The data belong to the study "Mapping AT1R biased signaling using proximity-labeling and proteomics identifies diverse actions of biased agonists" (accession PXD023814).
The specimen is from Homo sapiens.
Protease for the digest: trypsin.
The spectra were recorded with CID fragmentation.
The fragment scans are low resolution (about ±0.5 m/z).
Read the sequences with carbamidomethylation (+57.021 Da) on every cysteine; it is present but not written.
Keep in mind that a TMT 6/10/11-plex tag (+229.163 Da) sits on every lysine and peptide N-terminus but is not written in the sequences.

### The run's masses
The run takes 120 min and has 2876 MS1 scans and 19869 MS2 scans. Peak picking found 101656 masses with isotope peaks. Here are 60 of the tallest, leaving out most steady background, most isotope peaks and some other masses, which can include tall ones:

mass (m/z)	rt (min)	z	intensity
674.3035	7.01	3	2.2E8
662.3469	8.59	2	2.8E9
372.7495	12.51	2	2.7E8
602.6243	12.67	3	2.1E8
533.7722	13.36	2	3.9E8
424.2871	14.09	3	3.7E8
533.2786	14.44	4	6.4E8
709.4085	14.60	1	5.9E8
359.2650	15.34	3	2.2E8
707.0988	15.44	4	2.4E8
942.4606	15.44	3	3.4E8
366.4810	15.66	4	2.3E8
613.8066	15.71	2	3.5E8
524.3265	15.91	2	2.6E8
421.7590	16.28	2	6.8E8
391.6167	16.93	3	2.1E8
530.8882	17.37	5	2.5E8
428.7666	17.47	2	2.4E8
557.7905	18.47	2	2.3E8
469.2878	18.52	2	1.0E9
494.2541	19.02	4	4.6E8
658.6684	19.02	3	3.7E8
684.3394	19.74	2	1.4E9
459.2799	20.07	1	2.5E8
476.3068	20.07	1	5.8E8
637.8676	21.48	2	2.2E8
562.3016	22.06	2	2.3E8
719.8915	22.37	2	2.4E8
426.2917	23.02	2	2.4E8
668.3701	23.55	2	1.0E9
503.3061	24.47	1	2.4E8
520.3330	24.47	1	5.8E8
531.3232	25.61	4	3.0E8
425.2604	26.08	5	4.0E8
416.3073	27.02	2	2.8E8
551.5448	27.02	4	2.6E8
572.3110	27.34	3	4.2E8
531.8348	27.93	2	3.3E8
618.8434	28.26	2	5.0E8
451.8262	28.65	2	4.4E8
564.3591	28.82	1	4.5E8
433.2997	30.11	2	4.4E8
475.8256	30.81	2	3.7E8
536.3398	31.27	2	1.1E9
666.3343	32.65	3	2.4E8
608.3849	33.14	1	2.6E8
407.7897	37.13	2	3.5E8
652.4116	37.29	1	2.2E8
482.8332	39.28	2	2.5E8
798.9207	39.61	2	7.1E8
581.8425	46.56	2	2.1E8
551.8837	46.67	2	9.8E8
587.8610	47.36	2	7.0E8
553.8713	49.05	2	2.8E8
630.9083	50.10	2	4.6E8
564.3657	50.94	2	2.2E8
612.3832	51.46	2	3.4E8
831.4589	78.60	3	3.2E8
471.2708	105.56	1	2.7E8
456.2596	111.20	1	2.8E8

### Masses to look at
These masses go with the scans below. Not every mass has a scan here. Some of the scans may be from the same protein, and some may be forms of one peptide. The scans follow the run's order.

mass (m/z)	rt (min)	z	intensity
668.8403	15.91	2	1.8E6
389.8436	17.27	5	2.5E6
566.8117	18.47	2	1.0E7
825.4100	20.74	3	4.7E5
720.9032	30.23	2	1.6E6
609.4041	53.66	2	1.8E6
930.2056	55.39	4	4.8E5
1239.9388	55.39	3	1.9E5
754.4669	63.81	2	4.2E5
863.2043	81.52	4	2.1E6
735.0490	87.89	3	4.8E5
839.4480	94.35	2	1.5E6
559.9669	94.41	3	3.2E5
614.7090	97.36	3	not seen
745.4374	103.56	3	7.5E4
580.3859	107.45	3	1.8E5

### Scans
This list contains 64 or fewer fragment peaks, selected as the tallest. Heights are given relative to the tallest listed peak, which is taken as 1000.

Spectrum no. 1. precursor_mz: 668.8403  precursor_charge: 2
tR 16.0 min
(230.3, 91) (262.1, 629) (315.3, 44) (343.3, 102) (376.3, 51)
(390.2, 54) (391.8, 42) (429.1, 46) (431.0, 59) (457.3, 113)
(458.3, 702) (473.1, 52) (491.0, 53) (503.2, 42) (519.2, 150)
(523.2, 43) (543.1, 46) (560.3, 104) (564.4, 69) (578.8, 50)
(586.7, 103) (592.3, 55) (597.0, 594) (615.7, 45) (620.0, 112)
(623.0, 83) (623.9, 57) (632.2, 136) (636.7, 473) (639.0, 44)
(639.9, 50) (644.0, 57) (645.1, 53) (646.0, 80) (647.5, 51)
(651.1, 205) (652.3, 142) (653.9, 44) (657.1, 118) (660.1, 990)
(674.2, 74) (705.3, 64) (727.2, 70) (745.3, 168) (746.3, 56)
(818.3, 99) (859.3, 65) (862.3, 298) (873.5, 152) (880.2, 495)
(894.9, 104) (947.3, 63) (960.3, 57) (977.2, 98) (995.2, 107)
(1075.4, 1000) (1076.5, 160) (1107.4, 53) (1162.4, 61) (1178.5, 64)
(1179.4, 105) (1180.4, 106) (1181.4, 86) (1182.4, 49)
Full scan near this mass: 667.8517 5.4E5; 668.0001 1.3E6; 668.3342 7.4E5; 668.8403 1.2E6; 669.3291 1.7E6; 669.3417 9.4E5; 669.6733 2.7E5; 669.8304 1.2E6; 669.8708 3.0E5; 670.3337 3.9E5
What it could be:
* CEILQSDSR [high, 99%]
Source protein: Kelch-like ECH-associated protein 1 (KEAP1, Q14145)
Peaks accounted for: 262.1 y2 | 390.2 b1 | 519.2 b2 | 592.3 y5 | 632.2 b3 | 660.1 prec-H2O²⁺ | 705.3 y6 | 727.2 b4-H2O | 745.3 b4 | 746.3 b4 M+1 | 818.3 y7 | 873.5 b5 | 947.3 y8 | 960.3 b6 | 1075.4 b7 | 1076.5 b7 M+1 | 1162.4 b8

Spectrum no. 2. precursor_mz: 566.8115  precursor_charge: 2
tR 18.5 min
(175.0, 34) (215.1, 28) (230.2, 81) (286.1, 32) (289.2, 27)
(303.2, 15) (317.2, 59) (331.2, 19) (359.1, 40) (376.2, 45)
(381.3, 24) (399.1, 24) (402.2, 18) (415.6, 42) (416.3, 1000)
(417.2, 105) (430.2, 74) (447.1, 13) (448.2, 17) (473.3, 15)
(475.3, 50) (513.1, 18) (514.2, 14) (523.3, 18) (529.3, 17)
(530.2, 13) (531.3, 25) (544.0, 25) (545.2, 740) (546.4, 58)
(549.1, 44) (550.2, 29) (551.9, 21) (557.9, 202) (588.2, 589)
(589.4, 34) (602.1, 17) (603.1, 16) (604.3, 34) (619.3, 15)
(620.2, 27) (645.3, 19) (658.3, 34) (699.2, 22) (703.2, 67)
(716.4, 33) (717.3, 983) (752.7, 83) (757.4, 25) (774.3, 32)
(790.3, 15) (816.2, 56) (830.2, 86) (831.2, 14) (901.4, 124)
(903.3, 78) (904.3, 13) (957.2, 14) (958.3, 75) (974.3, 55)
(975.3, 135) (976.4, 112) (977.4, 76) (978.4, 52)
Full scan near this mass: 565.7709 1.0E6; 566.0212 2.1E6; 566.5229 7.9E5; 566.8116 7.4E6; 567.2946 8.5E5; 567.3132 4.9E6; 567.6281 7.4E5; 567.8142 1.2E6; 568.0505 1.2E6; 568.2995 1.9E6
What it could be:
* SLDGDLAGR [high, 99%]
Source protein: Creatine kinase B-type (CKB, P12277)
Peaks accounted for: 175.0 y1 | 215.1 y2-NH3 | 289.2 a1 | 317.2 b1 | 399.1 y4-NH3 | 416.3 y4 | 417.2 y4 M+1 | 430.2 b2 | 531.3 y5 | 545.2 b3 | 546.4 b3 M+1 | 557.9 prec-H2O²⁺ | 588.2 y6 | 589.4 y6 M+1 | 699.2 b5-H2O | 703.2 y7 | 717.3 b5 | 816.2 y8 | 830.2 b6 | 831.2 b6 M+1 | 901.4 b7 | 958.3 b8

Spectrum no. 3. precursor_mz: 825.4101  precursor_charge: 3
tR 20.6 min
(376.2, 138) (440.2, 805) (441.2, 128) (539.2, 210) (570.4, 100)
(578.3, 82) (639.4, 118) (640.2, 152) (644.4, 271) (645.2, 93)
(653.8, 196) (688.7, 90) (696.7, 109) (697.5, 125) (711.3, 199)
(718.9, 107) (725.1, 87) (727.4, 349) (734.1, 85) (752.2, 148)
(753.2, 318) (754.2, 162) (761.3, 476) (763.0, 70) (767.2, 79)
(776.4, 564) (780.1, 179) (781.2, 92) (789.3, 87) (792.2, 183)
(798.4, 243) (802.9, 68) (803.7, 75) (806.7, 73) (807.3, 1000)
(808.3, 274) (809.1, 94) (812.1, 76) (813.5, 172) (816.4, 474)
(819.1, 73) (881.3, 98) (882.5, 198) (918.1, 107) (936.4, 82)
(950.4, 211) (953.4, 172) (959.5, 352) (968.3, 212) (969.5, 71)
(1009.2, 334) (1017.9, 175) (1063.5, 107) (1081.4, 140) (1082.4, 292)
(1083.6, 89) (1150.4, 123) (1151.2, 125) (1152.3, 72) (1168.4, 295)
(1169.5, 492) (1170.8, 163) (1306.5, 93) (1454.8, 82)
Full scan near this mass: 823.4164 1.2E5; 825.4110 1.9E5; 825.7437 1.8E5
What it could be:
* YSGSEAGSLSHSEQNATVPAPR [high, 99%]
Source protein: Protein phosphatase Slingshot homolog 2 (SSH2, Q76I76)
Peaks accounted for: 440.2 y4 | 441.2 y4 M+1 | 539.2 y5 | 640.2 y6 | 644.4 b11-H2O²⁺ | 653.8 y12²⁺ or b11²⁺ | 696.7 b12²⁺ | 697.5 y13²⁺ | 711.3 y7 | 752.2 b13-H2O²⁺ | 753.2 b5 | 754.2 b5 M+1 | 761.3 b13²⁺ | 816.4 b14-H2O²⁺ | 881.3 b7 | 882.5 b15²⁺ | 918.1 b16²⁺ | 936.4 y9-NH3 | 950.4 b8-H2O | 953.4 y9 | 959.5 b17-H2O²⁺ | 968.3 b8 or b17²⁺ | 1017.9 b18²⁺ | 1063.5 b9-H2O | 1081.4 b9 | 1082.4 y10 | 1083.6 y10 M+1 | 1150.4 b21²⁺ or b10-H2O | 1168.4 b10 | 1169.5 y11 | 1306.5 y12

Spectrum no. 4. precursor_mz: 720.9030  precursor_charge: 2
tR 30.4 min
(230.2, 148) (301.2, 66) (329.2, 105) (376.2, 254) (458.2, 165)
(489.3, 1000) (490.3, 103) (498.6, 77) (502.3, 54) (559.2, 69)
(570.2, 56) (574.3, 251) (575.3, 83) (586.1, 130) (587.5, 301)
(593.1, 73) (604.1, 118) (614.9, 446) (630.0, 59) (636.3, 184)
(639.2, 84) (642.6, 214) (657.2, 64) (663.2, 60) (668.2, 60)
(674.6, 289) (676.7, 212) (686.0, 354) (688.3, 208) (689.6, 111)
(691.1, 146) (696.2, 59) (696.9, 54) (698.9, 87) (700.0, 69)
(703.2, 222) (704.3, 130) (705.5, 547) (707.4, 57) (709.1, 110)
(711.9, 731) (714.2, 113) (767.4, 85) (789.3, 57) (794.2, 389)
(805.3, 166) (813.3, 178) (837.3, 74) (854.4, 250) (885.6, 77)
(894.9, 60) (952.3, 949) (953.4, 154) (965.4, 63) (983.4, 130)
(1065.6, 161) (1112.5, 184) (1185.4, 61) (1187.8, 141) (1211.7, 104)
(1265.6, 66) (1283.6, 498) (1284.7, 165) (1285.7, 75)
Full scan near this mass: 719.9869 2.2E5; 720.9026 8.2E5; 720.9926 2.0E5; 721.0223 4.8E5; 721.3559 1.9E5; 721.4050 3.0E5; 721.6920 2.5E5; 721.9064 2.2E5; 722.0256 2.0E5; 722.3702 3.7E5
What it could be:
* VEESYDLK [high, 99%]
Source protein: Serpin B3 (SERPINB3, P29508)
Peaks accounted for: 301.2 a1 | 329.2 b1 | 376.2 y1 | 458.2 b2 | 489.3 y2 | 490.3 y2 M+1 | 559.2 a3 | 570.2 b3-NH3 | 587.5 b3 | 657.2 b4-NH3 | 711.9 prec-H2O²⁺ | 767.4 y4 | 837.3 b5 | 854.4 y5 | 952.3 b6 | 953.4 b6 M+1 | 965.4 y6-H2O | 983.4 y6 | 1065.6 b7 | 1112.5 y7

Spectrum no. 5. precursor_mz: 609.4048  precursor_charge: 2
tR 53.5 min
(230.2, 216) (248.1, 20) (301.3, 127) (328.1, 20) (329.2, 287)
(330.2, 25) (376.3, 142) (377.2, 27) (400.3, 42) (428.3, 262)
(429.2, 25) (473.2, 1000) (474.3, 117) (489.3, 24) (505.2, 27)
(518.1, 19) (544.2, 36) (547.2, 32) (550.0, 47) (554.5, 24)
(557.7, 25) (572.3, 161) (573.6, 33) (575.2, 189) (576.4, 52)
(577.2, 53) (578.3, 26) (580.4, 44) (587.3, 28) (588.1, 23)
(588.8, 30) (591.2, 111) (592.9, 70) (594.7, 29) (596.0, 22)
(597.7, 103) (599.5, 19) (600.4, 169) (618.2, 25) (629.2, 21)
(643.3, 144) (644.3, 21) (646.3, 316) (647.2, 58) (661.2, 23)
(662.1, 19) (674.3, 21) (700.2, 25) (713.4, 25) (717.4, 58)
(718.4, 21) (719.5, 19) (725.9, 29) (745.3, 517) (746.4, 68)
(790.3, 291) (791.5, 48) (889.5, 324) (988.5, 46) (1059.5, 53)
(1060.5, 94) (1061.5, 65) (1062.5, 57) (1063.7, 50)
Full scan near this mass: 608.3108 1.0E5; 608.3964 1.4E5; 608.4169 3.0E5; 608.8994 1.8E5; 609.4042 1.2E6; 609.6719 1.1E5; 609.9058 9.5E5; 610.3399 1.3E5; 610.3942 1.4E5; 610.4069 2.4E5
What it could be:
* VVFAVPK [high, 99%]
Source protein: Membrane-associated guanylate kinase, WW and PDZ domain-containing protein 1 (MAGI1, Q96QZ7)
Peaks accounted for: 301.3 a1 | 329.2 b1 | 376.3 y1 | 377.2 y1 M+1 | 400.3 a2 | 428.3 b2 | 429.2 b2 M+1 | 473.2 y2 | 474.3 y2 M+1 | 547.2 a3 | 572.3 y3 | 575.2 b3 | 576.4 b3 M+1 | 600.4 prec-H2O²⁺ | 643.3 y4 | 644.3 y4 M+1 | 646.3 b4 | 647.2 b4 M+1 | 717.4 a5 | 745.3 b5 | 746.4 b5 M+1 | 790.3 y5 | 791.5 y5 M+1 | 889.5 y6

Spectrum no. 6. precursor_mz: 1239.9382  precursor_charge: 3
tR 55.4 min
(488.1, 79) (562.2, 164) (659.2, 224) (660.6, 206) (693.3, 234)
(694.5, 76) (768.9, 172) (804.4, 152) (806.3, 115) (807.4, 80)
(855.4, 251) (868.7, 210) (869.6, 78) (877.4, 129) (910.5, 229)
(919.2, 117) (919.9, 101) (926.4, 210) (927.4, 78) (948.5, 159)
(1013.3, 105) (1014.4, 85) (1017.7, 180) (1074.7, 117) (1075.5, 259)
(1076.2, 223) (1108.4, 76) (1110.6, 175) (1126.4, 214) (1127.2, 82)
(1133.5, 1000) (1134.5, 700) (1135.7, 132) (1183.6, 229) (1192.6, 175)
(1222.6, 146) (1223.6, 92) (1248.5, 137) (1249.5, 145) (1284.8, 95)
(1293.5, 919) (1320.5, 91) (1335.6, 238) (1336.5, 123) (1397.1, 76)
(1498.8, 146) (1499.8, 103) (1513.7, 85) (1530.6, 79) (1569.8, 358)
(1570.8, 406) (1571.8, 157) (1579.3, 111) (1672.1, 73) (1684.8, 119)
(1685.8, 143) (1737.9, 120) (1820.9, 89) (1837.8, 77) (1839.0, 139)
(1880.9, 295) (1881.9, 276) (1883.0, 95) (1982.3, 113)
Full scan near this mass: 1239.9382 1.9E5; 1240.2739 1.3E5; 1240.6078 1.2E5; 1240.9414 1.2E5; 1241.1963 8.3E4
What it could be:
* EEGNPVASLGHSEAETPVDAYSN[Deamidated]GQAALMGEK [high, 98%]
Source protein: Sodium/myo-inositol cotransporter (SLC5A3, P53794)
Peaks accounted for: 562.2 y3 | 659.2 b4 | 693.3 y4 | 694.5 y4 M+1 | 768.9 b13²⁺ | 804.4 b14²⁺ | 806.3 y5 | 855.4 b6 | 868.7 b15²⁺ | 877.4 y6 | 910.5 b16-H2O²⁺ | 919.2 b16²⁺ | 926.4 b7 | 927.4 b7 M+1 | 948.5 y7 | 1013.3 b8 | 1014.4 b8 M+1 | 1017.7 b18²⁺ | 1075.5 b19²⁺ | 1108.4 b9-H2O | 1110.6 b20²⁺ | 1126.4 b9 | 1133.5 y9 | 1134.5 y9 M+1 | 1248.5 y10 | 1293.5 b23²⁺ | 1320.5 b11 | 1335.6 y11 | 1336.5 y11 M+1 | 1397.1 y25²⁺ | 1498.8 y12 | 1499.8 y12 M+1 | 1530.6 y28²⁺ | 1569.8 y13 | 1684.8 y14 | 1685.8 y14 M+1 | 1837.8 b16 | 1880.9 y16 | 1881.9 y16 M+1

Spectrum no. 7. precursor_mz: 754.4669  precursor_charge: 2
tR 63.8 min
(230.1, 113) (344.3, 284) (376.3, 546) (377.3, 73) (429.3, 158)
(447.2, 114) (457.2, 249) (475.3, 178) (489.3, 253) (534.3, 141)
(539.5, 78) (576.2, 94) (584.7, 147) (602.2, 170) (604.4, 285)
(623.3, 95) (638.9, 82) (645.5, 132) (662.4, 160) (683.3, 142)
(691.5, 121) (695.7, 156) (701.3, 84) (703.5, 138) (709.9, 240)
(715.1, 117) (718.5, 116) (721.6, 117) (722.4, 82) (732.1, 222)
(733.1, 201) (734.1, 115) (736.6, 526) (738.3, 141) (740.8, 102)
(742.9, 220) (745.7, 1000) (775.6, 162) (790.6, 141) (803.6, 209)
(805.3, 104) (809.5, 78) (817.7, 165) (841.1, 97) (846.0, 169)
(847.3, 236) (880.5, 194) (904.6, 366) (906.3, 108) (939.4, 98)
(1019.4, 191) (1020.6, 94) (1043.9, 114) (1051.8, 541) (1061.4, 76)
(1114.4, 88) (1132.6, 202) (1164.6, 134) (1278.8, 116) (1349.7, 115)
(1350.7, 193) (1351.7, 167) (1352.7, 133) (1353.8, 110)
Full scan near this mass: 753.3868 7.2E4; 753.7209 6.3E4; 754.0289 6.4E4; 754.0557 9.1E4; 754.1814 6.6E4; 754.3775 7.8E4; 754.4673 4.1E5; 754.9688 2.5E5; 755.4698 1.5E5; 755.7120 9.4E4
What it could be:
* NIFSNTLLK [high, 99%]
Source protein: WD repeat-containing protein 62 (WDR62, O43379)
Peaks accounted for: 344.3 b1 | 376.3 y1 | 377.3 y1 M+1 | 429.3 a2 | 457.2 b2 | 489.3 y2 | 576.2 a3 | 602.2 y3 | 604.4 b3 | 691.5 b4 | 703.5 y4 | 745.7 prec-H2O²⁺ | 805.3 b5 | 817.7 y5 | 904.6 y6 | 906.3 b6 | 1019.4 b7 | 1020.6 b7 M+1 | 1051.8 y7 | 1132.6 b8 | 1164.6 y8

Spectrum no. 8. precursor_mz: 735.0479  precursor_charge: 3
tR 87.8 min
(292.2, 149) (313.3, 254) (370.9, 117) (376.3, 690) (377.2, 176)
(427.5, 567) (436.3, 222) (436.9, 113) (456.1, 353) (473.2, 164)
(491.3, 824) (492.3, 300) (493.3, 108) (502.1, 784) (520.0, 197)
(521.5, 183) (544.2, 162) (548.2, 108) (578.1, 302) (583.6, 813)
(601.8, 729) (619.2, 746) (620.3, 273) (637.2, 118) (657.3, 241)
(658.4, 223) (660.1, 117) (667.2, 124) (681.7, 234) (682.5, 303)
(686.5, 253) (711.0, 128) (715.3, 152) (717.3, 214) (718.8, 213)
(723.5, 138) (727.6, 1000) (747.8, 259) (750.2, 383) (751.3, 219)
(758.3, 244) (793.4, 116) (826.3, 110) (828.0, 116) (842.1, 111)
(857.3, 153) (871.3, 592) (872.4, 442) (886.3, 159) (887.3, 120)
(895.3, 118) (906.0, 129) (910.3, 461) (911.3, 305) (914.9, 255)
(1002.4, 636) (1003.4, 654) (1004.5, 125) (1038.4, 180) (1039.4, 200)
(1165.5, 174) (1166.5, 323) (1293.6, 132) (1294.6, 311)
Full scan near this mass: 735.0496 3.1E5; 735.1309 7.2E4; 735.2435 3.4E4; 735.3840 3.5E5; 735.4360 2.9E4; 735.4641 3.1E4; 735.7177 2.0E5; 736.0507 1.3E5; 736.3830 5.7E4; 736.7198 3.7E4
What it could be:
* SNILTLMYQCMQDK [high, 99%]
Source protein: Transportin-1 (TNPO1, Q92973)
Peaks accounted for: 376.3 y1 | 377.2 y1 M+1 | 436.3 b6²⁺ | 491.3 y2 | 492.3 y2 M+1 | 502.1 b7²⁺ | 544.2 b3 | 583.6 b8²⁺ | 601.8 y7²⁺ | 619.2 y3 | 620.3 y3 M+1 | 657.3 b4 | 667.2 y8²⁺ | 723.5 y9²⁺ | 727.6 b10²⁺ | 750.2 y4 | 751.3 y4 M+1 | 758.3 b5 | 857.3 b12²⁺ | 871.3 b6 | 910.3 y5 | 911.3 y5 M+1 | 1002.4 b7 | 1038.4 y6 | 1165.5 b8 | 1293.6 b9

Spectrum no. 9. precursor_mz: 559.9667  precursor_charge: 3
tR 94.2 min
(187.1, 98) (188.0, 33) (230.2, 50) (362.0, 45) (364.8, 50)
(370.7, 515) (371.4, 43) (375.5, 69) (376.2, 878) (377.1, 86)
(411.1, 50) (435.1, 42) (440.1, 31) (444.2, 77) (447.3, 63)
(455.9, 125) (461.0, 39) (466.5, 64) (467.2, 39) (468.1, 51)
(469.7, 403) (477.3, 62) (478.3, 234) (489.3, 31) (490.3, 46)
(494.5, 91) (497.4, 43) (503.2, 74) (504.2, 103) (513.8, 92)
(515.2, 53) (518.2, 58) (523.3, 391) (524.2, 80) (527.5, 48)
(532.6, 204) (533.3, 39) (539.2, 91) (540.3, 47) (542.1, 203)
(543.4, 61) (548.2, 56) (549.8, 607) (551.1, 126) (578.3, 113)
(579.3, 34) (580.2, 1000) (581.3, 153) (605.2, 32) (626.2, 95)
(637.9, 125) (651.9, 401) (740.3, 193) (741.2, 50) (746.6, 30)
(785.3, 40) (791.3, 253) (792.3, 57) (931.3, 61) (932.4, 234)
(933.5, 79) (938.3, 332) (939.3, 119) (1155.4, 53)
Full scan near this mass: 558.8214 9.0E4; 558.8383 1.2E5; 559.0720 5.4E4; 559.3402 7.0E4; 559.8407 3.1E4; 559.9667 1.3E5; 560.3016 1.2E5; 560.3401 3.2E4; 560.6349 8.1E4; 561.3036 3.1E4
What it could be:
* FIDWFCGFK [high, 99%]
Source protein: Sodium/myo-inositol cotransporter (SLC5A3, P53794)
Peaks accounted for: 370.7 y4²⁺ | 376.2 y1 | 444.2 y5²⁺ | 469.7 b5²⁺ | 490.3 b2 | 523.3 y2 | 524.2 y2 M+1 | 549.8 b6²⁺ | 578.3 b7²⁺ | 580.2 y3 | 581.3 y3 M+1 | 605.2 b3 | 651.9 b8²⁺ | 740.3 y4 | 741.2 y4 M+1 | 791.3 b4 | 792.3 b4 M+1 | 938.3 b5 | 939.3 b5 M+1 | 1155.4 b7

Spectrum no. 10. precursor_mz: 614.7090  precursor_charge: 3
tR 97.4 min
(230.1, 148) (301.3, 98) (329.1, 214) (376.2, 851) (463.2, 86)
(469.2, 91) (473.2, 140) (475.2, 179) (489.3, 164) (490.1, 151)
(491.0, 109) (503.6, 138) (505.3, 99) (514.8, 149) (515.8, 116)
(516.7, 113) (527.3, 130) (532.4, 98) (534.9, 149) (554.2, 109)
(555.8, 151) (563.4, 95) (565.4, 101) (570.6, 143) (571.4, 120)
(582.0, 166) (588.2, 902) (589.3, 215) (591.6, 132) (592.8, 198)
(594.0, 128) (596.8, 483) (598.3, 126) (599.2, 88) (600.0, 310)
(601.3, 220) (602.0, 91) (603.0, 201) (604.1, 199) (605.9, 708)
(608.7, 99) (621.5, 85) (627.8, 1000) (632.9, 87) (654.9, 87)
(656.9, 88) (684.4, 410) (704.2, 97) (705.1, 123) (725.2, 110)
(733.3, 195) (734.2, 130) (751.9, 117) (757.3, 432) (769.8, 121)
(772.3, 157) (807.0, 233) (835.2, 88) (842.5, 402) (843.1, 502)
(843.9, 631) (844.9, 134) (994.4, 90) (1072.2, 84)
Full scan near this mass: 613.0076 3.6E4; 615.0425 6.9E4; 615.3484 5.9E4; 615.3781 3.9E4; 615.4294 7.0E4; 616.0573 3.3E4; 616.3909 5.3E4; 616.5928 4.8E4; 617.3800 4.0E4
What it could be:
* VFSATLGLVDIVK with a sodium ion in place of a proton (+21.982 Da); the site is not settled [fairly high, 90%]
Source protein: Poly [ADP-ribose] polymerase 1 (PARP1, P09874)
Peaks accounted for: 329.1 b1 | 376.2 y1 | 469.2 y6²⁺ | 475.2 y2 | 554.2 y8²⁺ | 563.4 b3 | 588.2 y3 | 589.3 y3 M+1 | 608.7 prec-H2O³⁺ | 627.8 b10²⁺ | 684.4 b11²⁺ or y11²⁺ | 725.2 y4 | 757.3 y12²⁺ | 994.4 y7

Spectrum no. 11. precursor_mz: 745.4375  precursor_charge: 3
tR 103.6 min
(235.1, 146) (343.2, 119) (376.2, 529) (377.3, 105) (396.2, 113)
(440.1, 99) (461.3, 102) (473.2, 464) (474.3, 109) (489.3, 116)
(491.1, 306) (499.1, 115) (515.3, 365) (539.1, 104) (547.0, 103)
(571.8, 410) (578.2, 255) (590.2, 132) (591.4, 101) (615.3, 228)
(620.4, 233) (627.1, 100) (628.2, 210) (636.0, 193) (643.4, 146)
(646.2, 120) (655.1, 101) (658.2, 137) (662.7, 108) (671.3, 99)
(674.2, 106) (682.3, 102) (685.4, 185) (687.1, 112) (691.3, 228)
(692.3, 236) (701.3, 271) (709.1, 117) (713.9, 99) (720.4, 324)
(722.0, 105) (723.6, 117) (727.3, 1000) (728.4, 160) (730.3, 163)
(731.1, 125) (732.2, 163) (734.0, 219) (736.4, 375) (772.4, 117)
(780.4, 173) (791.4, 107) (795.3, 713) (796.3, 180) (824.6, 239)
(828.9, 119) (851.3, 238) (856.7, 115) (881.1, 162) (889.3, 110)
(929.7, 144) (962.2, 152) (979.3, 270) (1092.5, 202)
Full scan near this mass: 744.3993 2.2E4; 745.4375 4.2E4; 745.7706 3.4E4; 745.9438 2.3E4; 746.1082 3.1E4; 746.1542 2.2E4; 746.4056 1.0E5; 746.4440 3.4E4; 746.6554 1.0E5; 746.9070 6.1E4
What it could be:
* LPELIPHLIQCLSDK [high, 99%]
Source protein: Transportin-1 (TNPO1, Q92973) (or a close relative)
Peaks accounted for: 343.2 b1 | 376.2 y1 | 377.3 y1 M+1 | 440.1 b2 | 491.1 y2 | 515.3 b7²⁺ | 571.8 b8²⁺ | 578.2 y3 | 628.2 b9²⁺ | 682.3 b4 | 691.3 y4 | 692.3 b10²⁺ | 720.4 y10²⁺ | 772.4 b11²⁺ | 795.3 b5 | 796.3 b5 M+1 | 828.9 b12²⁺ | 851.3 y5 | 979.3 y6 | 1092.5 y7

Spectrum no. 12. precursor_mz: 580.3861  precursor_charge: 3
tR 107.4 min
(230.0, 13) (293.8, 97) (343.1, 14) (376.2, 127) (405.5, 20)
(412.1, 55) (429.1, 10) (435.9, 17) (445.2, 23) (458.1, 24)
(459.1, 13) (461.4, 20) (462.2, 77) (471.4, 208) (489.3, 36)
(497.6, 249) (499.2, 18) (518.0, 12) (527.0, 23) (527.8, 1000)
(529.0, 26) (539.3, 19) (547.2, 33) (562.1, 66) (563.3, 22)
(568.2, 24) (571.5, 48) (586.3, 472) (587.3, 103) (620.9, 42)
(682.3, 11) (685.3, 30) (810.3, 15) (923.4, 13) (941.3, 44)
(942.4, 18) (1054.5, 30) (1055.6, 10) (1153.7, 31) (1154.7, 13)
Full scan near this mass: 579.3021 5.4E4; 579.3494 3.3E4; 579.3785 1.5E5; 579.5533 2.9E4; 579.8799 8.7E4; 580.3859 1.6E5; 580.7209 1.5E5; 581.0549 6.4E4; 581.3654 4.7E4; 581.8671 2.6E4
What it could be:
* LSVVLEALVPLK [high, 99%]
Source protein: Coiled-coil domain-containing protein 71 (CCDC71, Q8IV32)
Peaks accounted for: 293.8 y3²⁺ | 376.2 y1 | 412.1 b2-H2O | 462.2 b7-H2O²⁺ | 471.4 b7²⁺ | 489.3 y2 | 527.8 b8²⁺ | 547.2 y8-H2O²⁺ | 586.3 y3 | 587.3 y3 M+1 | 685.3 y4 | 941.3 b7 | 942.4 b7 M+1 | 1054.5 b8 | 1055.6 b8 M+1 | 1153.7 b9 | 1154.7 b9 M+1

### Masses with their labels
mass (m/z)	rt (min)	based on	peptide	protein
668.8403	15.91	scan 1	CEILQSDSR	KEAP1
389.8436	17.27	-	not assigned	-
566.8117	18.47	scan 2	SLDGDLAGR	CKB
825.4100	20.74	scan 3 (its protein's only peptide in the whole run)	YSGSEAGSLSHSEQNATVPAPR	SSH2 (rests on one peptide)
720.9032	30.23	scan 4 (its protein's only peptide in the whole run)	VEESYDLK	SERPINB3 (rests on one peptide)
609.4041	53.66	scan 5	VVFAVPK	MAGI1
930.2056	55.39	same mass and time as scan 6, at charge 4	EEGNPVASLGHSEAETPVDAYSN[Deamidated]GQAALMGEK	SLC5A3
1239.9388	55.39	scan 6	EEGNPVASLGHSEAETPVDAYSN[Deamidated]GQAALMGEK	SLC5A3
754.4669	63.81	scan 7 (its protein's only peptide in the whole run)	NIFSNTLLK	WDR62 (rests on one peptide)
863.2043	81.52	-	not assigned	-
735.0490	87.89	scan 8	SNILTLMYQCMQDK	TNPO1
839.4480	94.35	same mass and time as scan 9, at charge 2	FIDWFCGFK	SLC5A3
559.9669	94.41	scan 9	FIDWFCGFK	SLC5A3
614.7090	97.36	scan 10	VFSATLGLVDIVK + a sodium ion in place of a proton (+21.982 Da) (site open)	PARP1
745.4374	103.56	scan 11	LPELIPHLIQCLSDK	TNPO1 (or a close relative)
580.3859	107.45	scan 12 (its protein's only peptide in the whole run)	LSVVLEALVPLK	CCDC71 (rests on one peptide)

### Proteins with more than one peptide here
- Scans 6 and 9: 2 peptides of Sodium/myo-inositol cotransporter (SLC5A3, P53794). These scans cover residues 611-642 and 657-665 of its 718 residues.
- Scans 8 and 11: 2 peptides of Transportin-1 (TNPO1, Q92973). These scans cover residues 444-458 and 674-687 of its 898 residues. 1 of the peptides could also come from a close relative.